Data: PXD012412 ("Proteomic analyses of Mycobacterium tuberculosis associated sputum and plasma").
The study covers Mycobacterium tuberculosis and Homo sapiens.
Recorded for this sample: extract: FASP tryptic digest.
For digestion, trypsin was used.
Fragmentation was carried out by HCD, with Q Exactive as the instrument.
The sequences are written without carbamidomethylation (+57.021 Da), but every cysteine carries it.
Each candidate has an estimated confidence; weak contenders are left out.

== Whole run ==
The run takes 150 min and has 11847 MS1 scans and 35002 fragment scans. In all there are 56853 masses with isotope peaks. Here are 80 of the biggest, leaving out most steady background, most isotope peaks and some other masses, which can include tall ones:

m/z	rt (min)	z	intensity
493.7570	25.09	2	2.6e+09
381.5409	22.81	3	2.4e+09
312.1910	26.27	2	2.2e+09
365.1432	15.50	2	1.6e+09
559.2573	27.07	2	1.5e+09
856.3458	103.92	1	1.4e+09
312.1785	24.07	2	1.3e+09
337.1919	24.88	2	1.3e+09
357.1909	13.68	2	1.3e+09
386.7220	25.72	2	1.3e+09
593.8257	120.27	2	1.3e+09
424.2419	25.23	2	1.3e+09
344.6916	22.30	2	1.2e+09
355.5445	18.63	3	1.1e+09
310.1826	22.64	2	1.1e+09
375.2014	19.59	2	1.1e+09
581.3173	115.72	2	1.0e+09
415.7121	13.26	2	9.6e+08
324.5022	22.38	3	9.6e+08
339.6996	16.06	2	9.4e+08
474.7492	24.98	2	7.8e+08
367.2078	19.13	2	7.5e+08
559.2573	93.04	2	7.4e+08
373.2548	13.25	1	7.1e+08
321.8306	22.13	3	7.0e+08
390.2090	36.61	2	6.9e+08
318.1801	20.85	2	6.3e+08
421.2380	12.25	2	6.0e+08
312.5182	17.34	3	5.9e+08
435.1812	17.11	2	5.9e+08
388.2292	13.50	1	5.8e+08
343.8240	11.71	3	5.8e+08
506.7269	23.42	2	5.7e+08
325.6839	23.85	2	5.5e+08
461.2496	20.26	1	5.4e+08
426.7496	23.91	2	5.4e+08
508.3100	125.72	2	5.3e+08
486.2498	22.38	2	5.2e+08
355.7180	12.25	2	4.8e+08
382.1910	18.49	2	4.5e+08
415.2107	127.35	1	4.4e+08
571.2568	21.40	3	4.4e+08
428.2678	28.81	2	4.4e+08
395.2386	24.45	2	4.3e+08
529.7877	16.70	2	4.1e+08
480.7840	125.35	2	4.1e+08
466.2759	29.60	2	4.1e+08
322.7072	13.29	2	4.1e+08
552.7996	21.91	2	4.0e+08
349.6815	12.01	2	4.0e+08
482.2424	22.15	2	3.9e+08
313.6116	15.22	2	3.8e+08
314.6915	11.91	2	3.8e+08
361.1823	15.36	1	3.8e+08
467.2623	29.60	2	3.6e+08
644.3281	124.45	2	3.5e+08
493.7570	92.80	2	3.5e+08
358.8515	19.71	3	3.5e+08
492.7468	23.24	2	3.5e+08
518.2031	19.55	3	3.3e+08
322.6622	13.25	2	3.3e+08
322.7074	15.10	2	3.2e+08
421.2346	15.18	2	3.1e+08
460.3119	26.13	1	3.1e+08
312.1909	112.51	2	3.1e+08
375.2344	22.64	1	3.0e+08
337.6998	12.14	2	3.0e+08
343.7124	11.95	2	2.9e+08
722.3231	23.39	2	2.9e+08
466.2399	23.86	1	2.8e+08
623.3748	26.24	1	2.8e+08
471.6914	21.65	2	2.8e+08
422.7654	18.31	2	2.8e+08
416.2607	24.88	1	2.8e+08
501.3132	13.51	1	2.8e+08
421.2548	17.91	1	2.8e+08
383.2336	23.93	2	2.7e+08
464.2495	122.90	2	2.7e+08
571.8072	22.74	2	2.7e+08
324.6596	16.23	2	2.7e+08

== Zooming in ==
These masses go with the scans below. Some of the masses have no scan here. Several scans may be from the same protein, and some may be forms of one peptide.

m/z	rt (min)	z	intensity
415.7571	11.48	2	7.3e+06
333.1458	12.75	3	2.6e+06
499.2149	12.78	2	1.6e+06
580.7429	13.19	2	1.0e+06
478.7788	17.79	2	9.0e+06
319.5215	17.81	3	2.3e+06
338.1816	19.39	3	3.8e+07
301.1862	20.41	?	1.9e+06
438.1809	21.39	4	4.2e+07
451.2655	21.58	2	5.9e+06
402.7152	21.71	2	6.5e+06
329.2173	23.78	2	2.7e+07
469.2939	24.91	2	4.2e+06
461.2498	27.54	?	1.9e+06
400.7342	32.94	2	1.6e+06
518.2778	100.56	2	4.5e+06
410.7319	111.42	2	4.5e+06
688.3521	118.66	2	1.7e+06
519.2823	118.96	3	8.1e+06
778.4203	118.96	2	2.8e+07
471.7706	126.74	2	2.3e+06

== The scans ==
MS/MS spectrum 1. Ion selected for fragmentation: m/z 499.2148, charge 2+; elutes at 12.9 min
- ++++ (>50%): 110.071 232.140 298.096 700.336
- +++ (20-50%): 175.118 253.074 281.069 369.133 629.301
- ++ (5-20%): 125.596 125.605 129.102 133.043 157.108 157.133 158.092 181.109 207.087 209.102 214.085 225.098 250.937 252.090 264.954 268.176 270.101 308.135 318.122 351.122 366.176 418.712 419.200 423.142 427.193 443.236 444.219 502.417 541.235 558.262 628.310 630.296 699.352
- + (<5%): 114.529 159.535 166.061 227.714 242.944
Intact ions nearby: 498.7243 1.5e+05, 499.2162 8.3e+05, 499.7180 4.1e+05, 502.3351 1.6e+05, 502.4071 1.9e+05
Top candidate: CHAANPN[Deamidated]GR 98%
Source protein: Fibrinogen beta chain (FGB, P02675)
Peak identities: 110.071: Imm-H | 133.043: a1 | 157.108: y1-H2O | 158.092: y1-NH3 | 175.118: y1 | 181.109: HA-CO internal | 209.102: HA internal | 232.140: y2 | 270.101: a2 | 298.096: b2 | 351.122: b3-H2O | 369.133: b3 | 419.200: y8(2+) | 427.193: y4-NH3 | 444.219: y4 | 541.235: y5-NH3 | 558.262: y5 | 629.301: y6 | 700.336: y7

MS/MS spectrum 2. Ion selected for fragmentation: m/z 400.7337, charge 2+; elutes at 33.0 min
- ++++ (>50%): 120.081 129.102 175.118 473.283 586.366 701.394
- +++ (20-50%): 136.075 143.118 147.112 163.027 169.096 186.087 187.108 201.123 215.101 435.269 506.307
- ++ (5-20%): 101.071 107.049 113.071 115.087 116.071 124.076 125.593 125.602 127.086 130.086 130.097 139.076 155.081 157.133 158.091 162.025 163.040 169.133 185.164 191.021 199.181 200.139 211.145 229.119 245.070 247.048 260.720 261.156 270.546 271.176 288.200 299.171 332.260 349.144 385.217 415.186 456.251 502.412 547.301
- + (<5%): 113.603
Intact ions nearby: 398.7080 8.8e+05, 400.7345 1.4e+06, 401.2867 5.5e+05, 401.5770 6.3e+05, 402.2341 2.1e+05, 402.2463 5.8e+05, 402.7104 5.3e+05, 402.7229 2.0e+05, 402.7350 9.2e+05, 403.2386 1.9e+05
Top candidate: VDIANIR 98%
Source protein: Transketolase (TKT, P29401)
Peak identities: 158.091: y1-NH3 | 175.118: y1 | 186.087: AN internal | 187.108: a2 | 201.123: DI-CO internal | 215.101: b2 | 229.119: DI internal | 271.176: y2-NH3 | 288.200: y2 | 299.171: IAN internal | 385.217: y3-NH3 | 456.251: y4-NH3 | 473.283: y4 | 586.366: y5 | 701.394: y6

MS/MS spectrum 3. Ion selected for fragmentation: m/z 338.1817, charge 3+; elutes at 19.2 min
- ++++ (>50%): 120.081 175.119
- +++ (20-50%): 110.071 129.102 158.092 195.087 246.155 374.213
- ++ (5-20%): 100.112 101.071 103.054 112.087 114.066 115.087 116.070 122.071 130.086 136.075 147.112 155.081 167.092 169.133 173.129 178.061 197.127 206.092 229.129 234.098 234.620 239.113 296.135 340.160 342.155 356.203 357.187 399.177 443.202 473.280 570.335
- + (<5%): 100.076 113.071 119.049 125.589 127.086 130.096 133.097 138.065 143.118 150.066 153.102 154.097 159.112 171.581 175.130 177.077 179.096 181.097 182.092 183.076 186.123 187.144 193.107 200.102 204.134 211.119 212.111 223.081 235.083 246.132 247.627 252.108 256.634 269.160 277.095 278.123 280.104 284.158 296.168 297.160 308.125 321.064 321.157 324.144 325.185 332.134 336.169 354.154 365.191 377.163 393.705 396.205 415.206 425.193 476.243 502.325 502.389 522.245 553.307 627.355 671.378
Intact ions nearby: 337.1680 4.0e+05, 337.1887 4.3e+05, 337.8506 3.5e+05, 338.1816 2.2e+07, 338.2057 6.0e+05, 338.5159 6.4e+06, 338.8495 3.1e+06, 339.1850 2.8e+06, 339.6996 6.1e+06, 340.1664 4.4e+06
Top candidate: FGHTPVQAR 99%
Source protein: Pantetheine hydrolase VNN2 (VNN2, O95498)
Peak identities: 101.071: Imm-Q | 110.071: Imm-H | 112.087: Imm-R-NH3 | 120.081: Imm-F | 158.092: y1-NH3 | 167.092: GH-CO internal | 169.133: PV-CO internal | 171.581: b3(2+) | 175.119: y1 | 179.096: y3-NH3(2+) | 195.087: GH internal | 197.127: PV internal | 200.102: QA internal | 211.119: HT-CO internal | 229.129: y2-NH3 | 239.113: HT internal | 246.155: y2 | 278.123: GHT-H2O internal | 296.135: GHT internal | 324.144: b3-H2O | 325.185: PVQ internal | 342.155: b3 | 356.203: y3-H2O | 357.187: y3-NH3 | 374.213: y3 | 415.206: a4 | 425.193: b4-H2O | 443.202: b4 | 473.280: y4 | 522.245: b5-H2O | 553.307: y5-NH3 | 570.335: y5 | 671.378: y6

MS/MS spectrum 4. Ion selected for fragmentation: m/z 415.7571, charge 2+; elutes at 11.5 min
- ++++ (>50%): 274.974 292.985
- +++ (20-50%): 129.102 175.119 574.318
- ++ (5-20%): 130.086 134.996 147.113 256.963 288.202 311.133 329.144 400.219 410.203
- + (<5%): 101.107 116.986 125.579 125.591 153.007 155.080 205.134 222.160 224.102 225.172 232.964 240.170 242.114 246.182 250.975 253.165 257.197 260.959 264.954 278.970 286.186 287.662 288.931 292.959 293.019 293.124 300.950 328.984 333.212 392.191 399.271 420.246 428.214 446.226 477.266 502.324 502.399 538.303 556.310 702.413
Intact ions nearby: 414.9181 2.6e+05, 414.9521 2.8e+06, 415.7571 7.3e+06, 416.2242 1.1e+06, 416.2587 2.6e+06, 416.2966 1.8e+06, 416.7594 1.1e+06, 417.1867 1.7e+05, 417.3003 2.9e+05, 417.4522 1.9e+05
Top candidate: KKPGSSVK 99%
Source protein: Immunoglobulin heavy variable 1-69D (IGHV1-69D, A0A0B4J2H0) (or a close relative)
Peak identities: 101.107: a1 | 129.102: y1-H2O | 130.086: y1-NH3 | 147.113: y1 | 240.170: b2-NH3 | 246.182: y2 | 257.197: b2 | 287.662: y6(2+) | 333.212: y3 | 420.246: y4 | 477.266: y5 | 556.310: y6-H2O | 574.318: y6 | 702.413: y7

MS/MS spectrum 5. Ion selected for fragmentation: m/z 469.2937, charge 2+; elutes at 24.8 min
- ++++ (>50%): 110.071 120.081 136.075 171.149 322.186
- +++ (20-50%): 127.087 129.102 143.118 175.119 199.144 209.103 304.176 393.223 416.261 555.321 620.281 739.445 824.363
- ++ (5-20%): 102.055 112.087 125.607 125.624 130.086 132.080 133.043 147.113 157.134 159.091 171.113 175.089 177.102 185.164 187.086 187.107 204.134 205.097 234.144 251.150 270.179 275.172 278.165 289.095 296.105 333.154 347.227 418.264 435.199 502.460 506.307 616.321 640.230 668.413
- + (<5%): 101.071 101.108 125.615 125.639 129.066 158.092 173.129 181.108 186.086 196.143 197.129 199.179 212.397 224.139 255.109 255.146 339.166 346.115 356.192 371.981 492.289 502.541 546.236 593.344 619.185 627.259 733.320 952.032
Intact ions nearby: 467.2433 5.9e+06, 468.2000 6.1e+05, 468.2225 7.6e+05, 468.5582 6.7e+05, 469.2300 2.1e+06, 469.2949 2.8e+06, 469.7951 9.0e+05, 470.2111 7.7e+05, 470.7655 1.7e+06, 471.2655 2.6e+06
Top candidate: VVALHALSK 99%
Source protein: Alpha-2-macroglobulin (A2M, P01023)
Peak identities: 101.108: Imm-K | 110.071: Imm-H | 129.102: y1-H2O | 130.086: y1-NH3 | 147.113: y1 | 171.149: a2 | 199.144: b2 | 234.144: y2 | 270.179: b3 | 278.165: y5(2+) | 322.186: ALH internal | 347.227: y3 | 393.223: ALHA internal | 418.264: y4 | 555.321: y5 | 668.413: y6 | 739.445: y7

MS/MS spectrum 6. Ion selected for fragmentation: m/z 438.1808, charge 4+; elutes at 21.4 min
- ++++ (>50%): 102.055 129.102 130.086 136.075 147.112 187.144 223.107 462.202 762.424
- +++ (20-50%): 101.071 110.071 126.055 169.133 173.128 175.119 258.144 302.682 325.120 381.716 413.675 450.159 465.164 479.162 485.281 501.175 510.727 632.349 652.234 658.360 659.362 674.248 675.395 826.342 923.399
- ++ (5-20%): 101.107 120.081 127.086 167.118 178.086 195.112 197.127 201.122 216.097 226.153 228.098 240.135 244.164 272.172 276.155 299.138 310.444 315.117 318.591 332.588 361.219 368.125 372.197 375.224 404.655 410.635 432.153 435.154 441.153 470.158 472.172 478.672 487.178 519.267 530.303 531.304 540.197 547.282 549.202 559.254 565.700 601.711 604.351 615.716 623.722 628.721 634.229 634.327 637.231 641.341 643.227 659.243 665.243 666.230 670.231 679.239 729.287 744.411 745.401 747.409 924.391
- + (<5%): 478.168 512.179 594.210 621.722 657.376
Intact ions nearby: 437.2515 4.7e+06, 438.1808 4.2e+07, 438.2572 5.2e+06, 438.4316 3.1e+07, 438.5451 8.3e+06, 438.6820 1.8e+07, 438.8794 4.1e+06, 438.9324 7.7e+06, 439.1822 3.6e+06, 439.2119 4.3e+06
Top candidate: SYSCQVTHEGSTVEK with a calcium ion in place of two protons (+37.947 Da); the site is not settled 40%
Source protein: Immunoglobulin lambda-1 light chain (P0DOX8) (or a close relative), if the peptide is right
Peak identities: 101.071: Imm-Q | 101.107: Imm-K | 102.055: Imm-E | 110.071: Imm-H | 129.102: y1-H2O | 130.086: y1-NH3 | 136.075: Imm-Y | 147.112: y1 | 223.107: a2 | 258.144: y2-H2O | 276.155: y2 | 375.224: y3 | 565.700: b9(2+) | 594.210: b10(2+) | 628.721: b11-H2O(2+) | 679.239: b12-H2O(2+) | 826.342: b7

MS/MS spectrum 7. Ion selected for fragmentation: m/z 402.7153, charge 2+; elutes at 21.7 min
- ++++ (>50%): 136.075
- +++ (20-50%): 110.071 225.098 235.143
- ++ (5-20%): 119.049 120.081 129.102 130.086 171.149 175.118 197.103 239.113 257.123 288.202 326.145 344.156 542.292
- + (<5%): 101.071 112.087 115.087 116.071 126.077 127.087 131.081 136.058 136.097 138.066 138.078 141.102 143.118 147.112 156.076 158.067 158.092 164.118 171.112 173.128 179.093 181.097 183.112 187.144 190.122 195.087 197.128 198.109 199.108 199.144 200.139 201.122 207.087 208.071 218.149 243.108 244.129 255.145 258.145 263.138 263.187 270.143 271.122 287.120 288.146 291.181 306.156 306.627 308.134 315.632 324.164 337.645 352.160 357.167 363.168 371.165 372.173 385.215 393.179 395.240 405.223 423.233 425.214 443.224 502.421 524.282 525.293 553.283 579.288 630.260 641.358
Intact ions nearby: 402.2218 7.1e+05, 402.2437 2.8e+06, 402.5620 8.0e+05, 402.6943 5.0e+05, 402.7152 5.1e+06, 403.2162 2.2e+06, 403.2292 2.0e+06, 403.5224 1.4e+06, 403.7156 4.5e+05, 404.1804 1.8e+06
Top candidate: YVVVSHT 98%
Source protein: Peptidoglycan recognition protein 1 (PGLYRP1, O75594)
Peak identities: 110.071: Imm-H | 136.075: Imm-Y | 171.149: VV-CO internal | 197.103: SH-CO internal | 199.144: VV internal | 207.087: SH-H2O internal | 225.098: SH internal | 235.143: a2 | 239.113: y2-H2O | 257.123: y2 | 263.138: b2 | 306.156: VSH-H2O internal | 324.164: VSH internal | 326.145: y3-H2O | 344.156: y3 | 423.233: VVSH internal | 425.214: y4-H2O | 443.224: y4 | 524.282: y5-H2O | 542.292: y5 | 641.358: y6

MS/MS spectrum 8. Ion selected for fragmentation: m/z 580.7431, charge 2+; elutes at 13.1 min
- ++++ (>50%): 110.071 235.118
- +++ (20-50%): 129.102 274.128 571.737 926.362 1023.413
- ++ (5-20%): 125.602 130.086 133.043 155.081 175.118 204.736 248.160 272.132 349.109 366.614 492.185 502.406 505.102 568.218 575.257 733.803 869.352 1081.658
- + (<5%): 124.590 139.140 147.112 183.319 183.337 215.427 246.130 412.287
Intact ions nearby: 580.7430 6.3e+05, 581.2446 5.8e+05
Top candidate: HPGTAECCTK 99%
Source protein: Vitamin D-binding protein (GC, P02774)
Peak identities: 110.071: Imm-H | 129.102: y1-H2O | 130.086: y1-NH3 | 133.043: Imm-C(cam) | 147.112: y1 | 155.081: PG internal | 235.118: b2 | 248.160: y2 | 274.128: b3-H2O | 568.218: y4 | 571.737: precursor-H2O(2+) | 575.257: b6-H2O | 869.352: y7 | 926.362: y8 | 1023.413: y9

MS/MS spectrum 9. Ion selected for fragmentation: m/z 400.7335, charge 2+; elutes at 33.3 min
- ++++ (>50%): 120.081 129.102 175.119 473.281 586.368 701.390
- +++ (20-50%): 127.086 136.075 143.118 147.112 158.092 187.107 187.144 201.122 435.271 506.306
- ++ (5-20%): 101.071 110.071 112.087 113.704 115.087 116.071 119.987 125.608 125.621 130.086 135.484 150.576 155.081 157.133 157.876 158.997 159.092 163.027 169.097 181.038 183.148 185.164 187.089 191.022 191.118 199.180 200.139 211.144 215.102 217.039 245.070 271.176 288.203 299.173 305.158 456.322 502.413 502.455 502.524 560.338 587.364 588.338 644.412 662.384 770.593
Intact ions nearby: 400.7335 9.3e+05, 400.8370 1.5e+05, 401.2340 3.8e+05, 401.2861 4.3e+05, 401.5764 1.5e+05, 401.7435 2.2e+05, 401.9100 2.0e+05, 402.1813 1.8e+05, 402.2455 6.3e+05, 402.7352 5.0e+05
The same precursor as scan 2 and at about the same time. Shared peaks include scan 2's b2, y1, y2, y4, y5 and y6.
Top candidate: VDIANIR 98%
Source protein: Transketolase (TKT, P29401)
Peak identities: 112.087: Imm-R-NH3 | 158.092: y1-NH3 | 175.119: y1 | 187.107: a2 | 215.102: b2 | 271.176: y2-NH3 | 288.203: y2 | 299.173: IAN internal | 473.281: y4 | 586.368: y5 | 701.390: y6

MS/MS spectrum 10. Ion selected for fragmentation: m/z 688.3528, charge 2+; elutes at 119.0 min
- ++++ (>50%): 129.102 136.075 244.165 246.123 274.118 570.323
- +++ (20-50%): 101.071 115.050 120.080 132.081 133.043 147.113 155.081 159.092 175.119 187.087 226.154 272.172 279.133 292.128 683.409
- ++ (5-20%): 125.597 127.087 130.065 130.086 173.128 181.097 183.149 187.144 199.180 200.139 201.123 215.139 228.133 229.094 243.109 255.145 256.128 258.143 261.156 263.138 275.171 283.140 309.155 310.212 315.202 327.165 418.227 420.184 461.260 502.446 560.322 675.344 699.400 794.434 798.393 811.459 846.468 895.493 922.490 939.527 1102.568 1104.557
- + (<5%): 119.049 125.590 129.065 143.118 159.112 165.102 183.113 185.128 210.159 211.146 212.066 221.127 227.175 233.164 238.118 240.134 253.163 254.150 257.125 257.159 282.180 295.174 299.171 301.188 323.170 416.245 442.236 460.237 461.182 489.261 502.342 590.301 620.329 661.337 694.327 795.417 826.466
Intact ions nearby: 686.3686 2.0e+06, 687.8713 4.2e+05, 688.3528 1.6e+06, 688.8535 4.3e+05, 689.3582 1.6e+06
Top candidate: SWYQQLPGTAPK 99%
Source protein: Immunoglobulin lambda variable 1-51 (IGLV1-51, P01701)
Peak identities: 101.071: Imm-Q | 127.087: PG-CO internal | 129.102: y1-H2O | 130.086: y1-NH3 | 136.075: Imm-Y | 147.113: y1 | 155.081: PG internal | 159.092: Imm-W | 183.149: LP-CO internal | 211.146: LP internal | 226.154: y2-H2O | 238.118: PGT-H2O internal | 244.165: y2 | 246.123: a2 | 256.128: PGT internal | 257.125: QQ internal | 274.118: b2 | 292.128: YQ internal | 315.202: y3 | 327.165: PGTA internal | 416.245: y4 | 420.184: YQQ internal | 461.260: y9-H2O(2+) | 570.323: y6 | 683.409: y7 | 794.434: y8-NH3 | 811.459: y8 | 922.490: y9-NH3 | 939.527: y9

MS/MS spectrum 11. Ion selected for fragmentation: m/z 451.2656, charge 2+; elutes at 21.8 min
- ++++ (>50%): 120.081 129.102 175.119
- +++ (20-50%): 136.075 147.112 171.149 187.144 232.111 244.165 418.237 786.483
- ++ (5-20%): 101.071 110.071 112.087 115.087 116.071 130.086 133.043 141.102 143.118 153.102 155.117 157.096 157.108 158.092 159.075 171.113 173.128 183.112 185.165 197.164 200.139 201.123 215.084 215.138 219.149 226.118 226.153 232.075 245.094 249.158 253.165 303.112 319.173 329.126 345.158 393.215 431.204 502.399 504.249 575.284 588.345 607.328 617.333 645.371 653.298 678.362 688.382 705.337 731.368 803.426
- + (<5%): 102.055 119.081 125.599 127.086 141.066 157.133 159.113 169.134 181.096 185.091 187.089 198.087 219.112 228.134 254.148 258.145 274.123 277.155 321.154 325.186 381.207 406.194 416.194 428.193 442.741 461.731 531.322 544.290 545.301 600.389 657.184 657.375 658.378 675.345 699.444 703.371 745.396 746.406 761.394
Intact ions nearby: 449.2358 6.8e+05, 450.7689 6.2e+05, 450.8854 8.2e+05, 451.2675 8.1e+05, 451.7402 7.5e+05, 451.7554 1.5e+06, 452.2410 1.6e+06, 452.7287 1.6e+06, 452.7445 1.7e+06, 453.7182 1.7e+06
Top candidate: SAVLISSKP 30%
Source protein: Trifunctional enzyme subunit alpha, mitochondrial (HADHA, P40939), if the peptide is right
Peak identities: 116.071: y1 | 141.066: b2-H2O | 159.075: b2 | 226.153: y2-H2O | 244.165: y2 | 258.145: b3 | 418.237: y4 | 531.322: y5 | 658.378: b7 | 786.483: b8

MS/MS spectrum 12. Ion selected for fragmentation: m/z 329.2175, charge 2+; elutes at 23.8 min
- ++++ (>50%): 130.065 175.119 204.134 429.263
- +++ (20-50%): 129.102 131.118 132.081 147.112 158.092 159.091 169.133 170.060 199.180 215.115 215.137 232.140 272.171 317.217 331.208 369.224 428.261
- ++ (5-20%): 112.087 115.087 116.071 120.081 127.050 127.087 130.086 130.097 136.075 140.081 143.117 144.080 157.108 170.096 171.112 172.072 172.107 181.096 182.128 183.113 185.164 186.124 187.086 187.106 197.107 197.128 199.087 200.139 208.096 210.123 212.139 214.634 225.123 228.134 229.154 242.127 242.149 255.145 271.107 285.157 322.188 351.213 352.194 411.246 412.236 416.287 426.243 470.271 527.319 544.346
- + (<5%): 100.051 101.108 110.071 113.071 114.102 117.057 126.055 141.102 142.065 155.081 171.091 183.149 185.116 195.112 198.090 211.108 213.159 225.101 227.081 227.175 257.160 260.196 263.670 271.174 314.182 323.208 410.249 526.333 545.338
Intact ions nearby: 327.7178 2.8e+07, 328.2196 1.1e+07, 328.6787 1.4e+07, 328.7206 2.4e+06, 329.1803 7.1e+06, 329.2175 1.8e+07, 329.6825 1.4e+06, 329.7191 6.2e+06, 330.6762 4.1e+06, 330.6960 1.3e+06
Top candidate: AGLVIGK 25%; or AVAVGLK 10%
More than one sequence is compatible with the scan.
Peak identities, taking the likeliest candidate: 101.108: Imm-K | 129.102: y1-H2O | 130.086: y1-NH3 | 147.112: y1 | 186.124: y2-H2O | 187.106: y2-NH3 | 204.134: y2 | 242.149: b3 | 317.217: y3 | 323.208: b4-H2O | 416.287: y4

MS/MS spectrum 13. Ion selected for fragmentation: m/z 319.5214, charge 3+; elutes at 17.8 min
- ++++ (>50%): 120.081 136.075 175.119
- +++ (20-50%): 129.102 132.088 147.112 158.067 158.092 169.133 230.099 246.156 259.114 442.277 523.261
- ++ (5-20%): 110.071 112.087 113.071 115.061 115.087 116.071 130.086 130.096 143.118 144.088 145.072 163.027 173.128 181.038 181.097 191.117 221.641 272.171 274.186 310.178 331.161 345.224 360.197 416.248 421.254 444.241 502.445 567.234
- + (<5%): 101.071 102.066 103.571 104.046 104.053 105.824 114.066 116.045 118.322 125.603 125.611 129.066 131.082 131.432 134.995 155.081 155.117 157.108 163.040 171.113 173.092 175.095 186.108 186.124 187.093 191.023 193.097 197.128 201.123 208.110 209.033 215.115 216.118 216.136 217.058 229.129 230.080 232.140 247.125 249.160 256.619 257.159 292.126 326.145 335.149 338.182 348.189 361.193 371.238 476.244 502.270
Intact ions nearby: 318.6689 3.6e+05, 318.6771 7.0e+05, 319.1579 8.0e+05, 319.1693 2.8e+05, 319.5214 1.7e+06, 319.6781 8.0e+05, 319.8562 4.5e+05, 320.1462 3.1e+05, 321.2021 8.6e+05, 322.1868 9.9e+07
Top candidate: KSDIAPVAR 99%
Source protein: Alpha-2-macroglobulin (A2M, P01023)
Peak identities: 112.087: Imm-R-NH3 | 157.108: y1-H2O | 158.092: y1-NH3 | 175.119: y1 | 216.136: b2 | 221.641: y4(2+) | 229.129: y2-NH3 | 246.156: y2 | 257.159: y5(2+) | 331.161: b3 | 345.224: y3 | 416.248: a4 | 442.277: y4 | 444.241: b4

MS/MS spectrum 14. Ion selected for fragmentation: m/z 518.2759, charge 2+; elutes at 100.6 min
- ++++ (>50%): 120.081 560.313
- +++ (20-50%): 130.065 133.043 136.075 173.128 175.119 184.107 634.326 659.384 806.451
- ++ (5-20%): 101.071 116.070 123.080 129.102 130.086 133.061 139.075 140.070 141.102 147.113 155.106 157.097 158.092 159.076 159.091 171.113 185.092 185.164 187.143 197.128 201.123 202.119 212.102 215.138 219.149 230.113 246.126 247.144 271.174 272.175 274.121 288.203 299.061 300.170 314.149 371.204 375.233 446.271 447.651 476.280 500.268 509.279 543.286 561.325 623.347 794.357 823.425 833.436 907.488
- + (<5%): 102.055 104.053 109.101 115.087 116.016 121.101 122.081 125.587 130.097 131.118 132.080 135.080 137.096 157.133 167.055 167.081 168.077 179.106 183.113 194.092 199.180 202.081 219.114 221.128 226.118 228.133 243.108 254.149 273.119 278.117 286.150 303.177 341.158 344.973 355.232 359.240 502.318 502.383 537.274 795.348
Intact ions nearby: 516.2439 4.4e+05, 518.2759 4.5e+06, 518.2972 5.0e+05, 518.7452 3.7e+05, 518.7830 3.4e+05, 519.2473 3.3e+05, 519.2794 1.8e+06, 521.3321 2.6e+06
Top candidate: QTFVNSAIR 90%
Source protein: Chitotriosidase-1 (CHIT1, Q13231)
Peak identities: 101.071: a1 | 120.081: Imm-F | 158.092: y1-NH3 | 175.119: y1 | 202.119: a2 | 212.102: b2-H2O | 230.113: b2 | 271.174: y2-NH3 | 273.119: NSA internal | 288.203: y2 | 359.240: y3 | 446.271: y4 | 509.279: precursor-H2O(2+) | 543.286: y5-NH3 | 560.313: y5 | 659.384: y6 | 806.451: y7

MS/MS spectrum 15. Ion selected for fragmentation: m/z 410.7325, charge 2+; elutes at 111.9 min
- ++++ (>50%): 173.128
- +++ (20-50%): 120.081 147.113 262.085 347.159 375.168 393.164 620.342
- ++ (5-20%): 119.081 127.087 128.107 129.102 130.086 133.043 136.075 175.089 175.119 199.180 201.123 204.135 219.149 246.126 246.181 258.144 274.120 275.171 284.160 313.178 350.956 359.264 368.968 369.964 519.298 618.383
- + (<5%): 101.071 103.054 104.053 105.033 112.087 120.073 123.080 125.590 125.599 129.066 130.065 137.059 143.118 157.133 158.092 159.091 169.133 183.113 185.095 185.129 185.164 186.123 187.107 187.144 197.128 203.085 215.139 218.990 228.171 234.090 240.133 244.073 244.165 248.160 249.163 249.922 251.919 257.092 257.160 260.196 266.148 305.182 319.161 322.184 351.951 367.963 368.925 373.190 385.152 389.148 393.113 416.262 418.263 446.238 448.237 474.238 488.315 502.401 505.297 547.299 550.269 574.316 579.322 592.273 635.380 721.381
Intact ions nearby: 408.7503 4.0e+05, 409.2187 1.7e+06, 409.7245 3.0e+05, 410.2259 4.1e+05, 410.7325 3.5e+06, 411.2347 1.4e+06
Top candidate: KDASIGTK at M+1 70%; or VTAMALSK 5%
More than one sequence is compatible with the scan.
Source protein: Inter-alpha-trypsin inhibitor heavy chain H3 (ITIH3, Q06033), if the peptide is right
Peak identities, taking the likeliest candidate: 129.102: y1-H2O | 130.086: y1-NH3 | 147.113: y1 | 201.123: y4-NH3(2+) | 248.160: y2 | 258.144: b5(2+) | 305.182: y3 | 418.263: y4 | 505.297: y5

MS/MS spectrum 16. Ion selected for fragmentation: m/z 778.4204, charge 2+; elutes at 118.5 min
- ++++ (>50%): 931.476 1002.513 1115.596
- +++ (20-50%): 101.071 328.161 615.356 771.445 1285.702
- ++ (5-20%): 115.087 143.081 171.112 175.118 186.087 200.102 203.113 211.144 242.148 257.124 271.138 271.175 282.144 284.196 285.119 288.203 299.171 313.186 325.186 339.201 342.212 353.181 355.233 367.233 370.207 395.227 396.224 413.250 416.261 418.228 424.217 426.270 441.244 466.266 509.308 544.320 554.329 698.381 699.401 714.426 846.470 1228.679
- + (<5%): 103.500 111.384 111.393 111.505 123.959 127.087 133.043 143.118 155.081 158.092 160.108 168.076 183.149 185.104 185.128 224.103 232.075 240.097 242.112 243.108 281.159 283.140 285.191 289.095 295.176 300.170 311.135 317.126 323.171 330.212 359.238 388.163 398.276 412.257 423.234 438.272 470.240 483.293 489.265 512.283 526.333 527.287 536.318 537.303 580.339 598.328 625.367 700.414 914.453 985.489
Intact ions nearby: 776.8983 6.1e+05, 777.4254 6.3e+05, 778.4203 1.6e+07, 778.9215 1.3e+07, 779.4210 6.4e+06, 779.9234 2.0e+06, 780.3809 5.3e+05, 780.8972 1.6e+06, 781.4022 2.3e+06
Top candidate: AAQGLLACGVAQGALR 99%
Source protein: Peptidoglycan recognition protein 1 (PGLYRP1, O75594)
Peak identities: 101.071: Imm-Q | 115.087: a2 | 133.043: Imm-C(cam) | 143.081: b2 | 143.118: GL-CO internal | 158.092: y1-NH3 | 171.112: GL internal | 175.118: y1 | 185.128: LA internal | 186.087: QG internal | 200.102: AQ internal | 232.075: AC internal | 242.148: GAL internal | 257.124: AQG internal | 271.138: b3 | 271.175: y2-NH3 | 284.196: GLL internal | 288.203: y2 | 289.095: ACG internal | 299.171: QGL internal | 311.135: b4-NH3 | 317.126: CGV internal | 328.161: b4 | 342.212: y3-NH3 | 355.233: GLLA internal | 359.238: y3 | 370.207: AQGL internal | 388.163: ACGV internal | 412.257: QGLL internal | 413.250: a5 | 416.261: y4 | 423.234: b5-H2O | 424.217: b5-NH3 | 441.244: b5 | 526.333: a6 | 536.318: b6-H2O | 537.303: b6-NH3 | 544.320: y5 | 554.329: b6 | 598.328: y6-NH3 | 615.356: y6 | 625.367: b7 | 714.426: y7 | 771.445: y8 | 914.453: y9-NH3 | 931.476: y9 | 985.489: y10-NH3 | 1002.513: y10 | 1115.596: y11 | 1228.679: y12 | 1285.702: y13

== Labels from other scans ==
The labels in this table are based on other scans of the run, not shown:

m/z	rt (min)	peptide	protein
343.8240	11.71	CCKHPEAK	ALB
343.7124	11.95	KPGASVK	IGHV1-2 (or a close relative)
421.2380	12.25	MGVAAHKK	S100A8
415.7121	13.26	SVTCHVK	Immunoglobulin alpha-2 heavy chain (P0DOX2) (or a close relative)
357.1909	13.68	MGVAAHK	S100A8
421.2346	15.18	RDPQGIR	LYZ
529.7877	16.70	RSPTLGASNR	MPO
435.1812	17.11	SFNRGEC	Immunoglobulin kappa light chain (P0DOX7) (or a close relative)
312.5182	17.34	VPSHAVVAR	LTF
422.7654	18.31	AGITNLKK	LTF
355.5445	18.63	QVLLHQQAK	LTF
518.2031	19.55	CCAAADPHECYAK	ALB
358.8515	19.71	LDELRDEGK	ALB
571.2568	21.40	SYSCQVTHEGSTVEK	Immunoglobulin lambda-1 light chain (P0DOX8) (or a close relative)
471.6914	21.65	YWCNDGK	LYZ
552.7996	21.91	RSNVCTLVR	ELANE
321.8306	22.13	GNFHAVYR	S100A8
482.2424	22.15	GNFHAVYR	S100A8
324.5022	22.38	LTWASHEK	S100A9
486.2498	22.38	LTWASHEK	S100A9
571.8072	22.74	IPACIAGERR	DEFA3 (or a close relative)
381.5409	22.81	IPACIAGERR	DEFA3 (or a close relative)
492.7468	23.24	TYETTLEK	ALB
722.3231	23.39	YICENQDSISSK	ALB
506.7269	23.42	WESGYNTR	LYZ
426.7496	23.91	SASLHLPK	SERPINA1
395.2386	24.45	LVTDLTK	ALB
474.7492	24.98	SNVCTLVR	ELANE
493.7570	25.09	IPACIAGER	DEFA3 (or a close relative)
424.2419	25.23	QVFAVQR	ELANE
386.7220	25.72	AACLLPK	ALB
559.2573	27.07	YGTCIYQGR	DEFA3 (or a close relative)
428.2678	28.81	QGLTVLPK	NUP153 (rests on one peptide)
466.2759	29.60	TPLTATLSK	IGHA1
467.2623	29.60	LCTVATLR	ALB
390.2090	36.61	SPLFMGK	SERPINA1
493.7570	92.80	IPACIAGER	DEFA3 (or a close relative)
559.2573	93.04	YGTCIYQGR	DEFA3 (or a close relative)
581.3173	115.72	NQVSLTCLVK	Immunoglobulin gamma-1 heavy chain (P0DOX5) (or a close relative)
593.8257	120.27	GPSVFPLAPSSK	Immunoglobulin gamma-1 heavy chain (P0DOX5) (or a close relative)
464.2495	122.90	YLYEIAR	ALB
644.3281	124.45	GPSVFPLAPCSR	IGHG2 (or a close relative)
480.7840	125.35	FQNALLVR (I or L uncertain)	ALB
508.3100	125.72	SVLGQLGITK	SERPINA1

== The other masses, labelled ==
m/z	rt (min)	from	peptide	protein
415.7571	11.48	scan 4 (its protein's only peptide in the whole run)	KKPGSSVK	IGHV1-69D (or a close relative) (rests on one peptide)
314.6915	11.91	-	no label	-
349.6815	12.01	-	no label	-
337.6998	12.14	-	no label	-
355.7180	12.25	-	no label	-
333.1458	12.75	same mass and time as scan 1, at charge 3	CHAANPN[Deamidated]GR	FGB
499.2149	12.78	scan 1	CHAANPN[Deamidated]GR	FGB
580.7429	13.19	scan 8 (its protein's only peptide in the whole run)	HPGTAECCTK	GC (rests on one peptide)
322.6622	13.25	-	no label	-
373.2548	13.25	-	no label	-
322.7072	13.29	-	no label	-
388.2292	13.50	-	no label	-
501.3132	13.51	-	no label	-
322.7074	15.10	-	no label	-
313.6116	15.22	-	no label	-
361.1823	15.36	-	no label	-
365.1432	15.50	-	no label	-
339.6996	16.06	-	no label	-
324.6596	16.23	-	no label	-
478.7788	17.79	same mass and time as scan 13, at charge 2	KSDIAPVAR	A2M
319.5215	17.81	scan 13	KSDIAPVAR	A2M
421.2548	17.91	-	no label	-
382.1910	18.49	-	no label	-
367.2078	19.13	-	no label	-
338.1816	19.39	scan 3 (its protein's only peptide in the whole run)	FGHTPVQAR	VNN2 (rests on one peptide)
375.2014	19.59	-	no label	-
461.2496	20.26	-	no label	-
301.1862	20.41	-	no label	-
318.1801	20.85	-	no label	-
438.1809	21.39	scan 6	SYSCQVTHEGSTVEK plus a calcium ion in place of two protons (+37.947 Da), site not determined (only a guess)	Immunoglobulin lambda-1 light chain (P0DOX8) (or a close relative), if the peptide is right
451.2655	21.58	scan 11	SAVLISSKP (only a guess)	HADHA, if the peptide is right
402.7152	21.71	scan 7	YVVVSHT	PGLYRP1
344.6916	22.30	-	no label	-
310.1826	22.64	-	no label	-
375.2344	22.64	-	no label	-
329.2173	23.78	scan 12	AGLVIGK (only a guess)	-
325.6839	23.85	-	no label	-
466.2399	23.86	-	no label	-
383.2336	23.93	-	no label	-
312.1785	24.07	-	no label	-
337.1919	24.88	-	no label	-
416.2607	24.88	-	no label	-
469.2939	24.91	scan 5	VVALHALSK	A2M
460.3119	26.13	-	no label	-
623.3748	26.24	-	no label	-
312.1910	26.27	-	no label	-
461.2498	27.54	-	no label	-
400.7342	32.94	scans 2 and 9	VDIANIR	TKT
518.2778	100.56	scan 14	QTFVNSAIR	CHIT1
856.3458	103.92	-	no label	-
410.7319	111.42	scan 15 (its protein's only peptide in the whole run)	KDASIGTK at M+1 (uncertain)	ITIH3, if the peptide is right (rests on one peptide)
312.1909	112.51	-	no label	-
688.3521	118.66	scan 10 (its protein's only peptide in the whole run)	SWYQQLPGTAPK	IGLV1-51 (rests on one peptide)
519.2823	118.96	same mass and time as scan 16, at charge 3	AAQGLLACGVAQGALR	PGLYRP1
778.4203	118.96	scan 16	AAQGLLACGVAQGALR	PGLYRP1
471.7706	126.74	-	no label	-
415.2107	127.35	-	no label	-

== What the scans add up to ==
- Scans 5 and 13: 2 peptides of Alpha-2-macroglobulin (A2M, P01023). These scans cover residues 531-539 and 1255-1263 of its 1474 residues.
- Scans 7 and 16: 2 peptides of Peptidoglycan recognition protein 1 (PGLYRP1, O75594). These scans cover residues 56-62 and 147-162 of its 196 residues.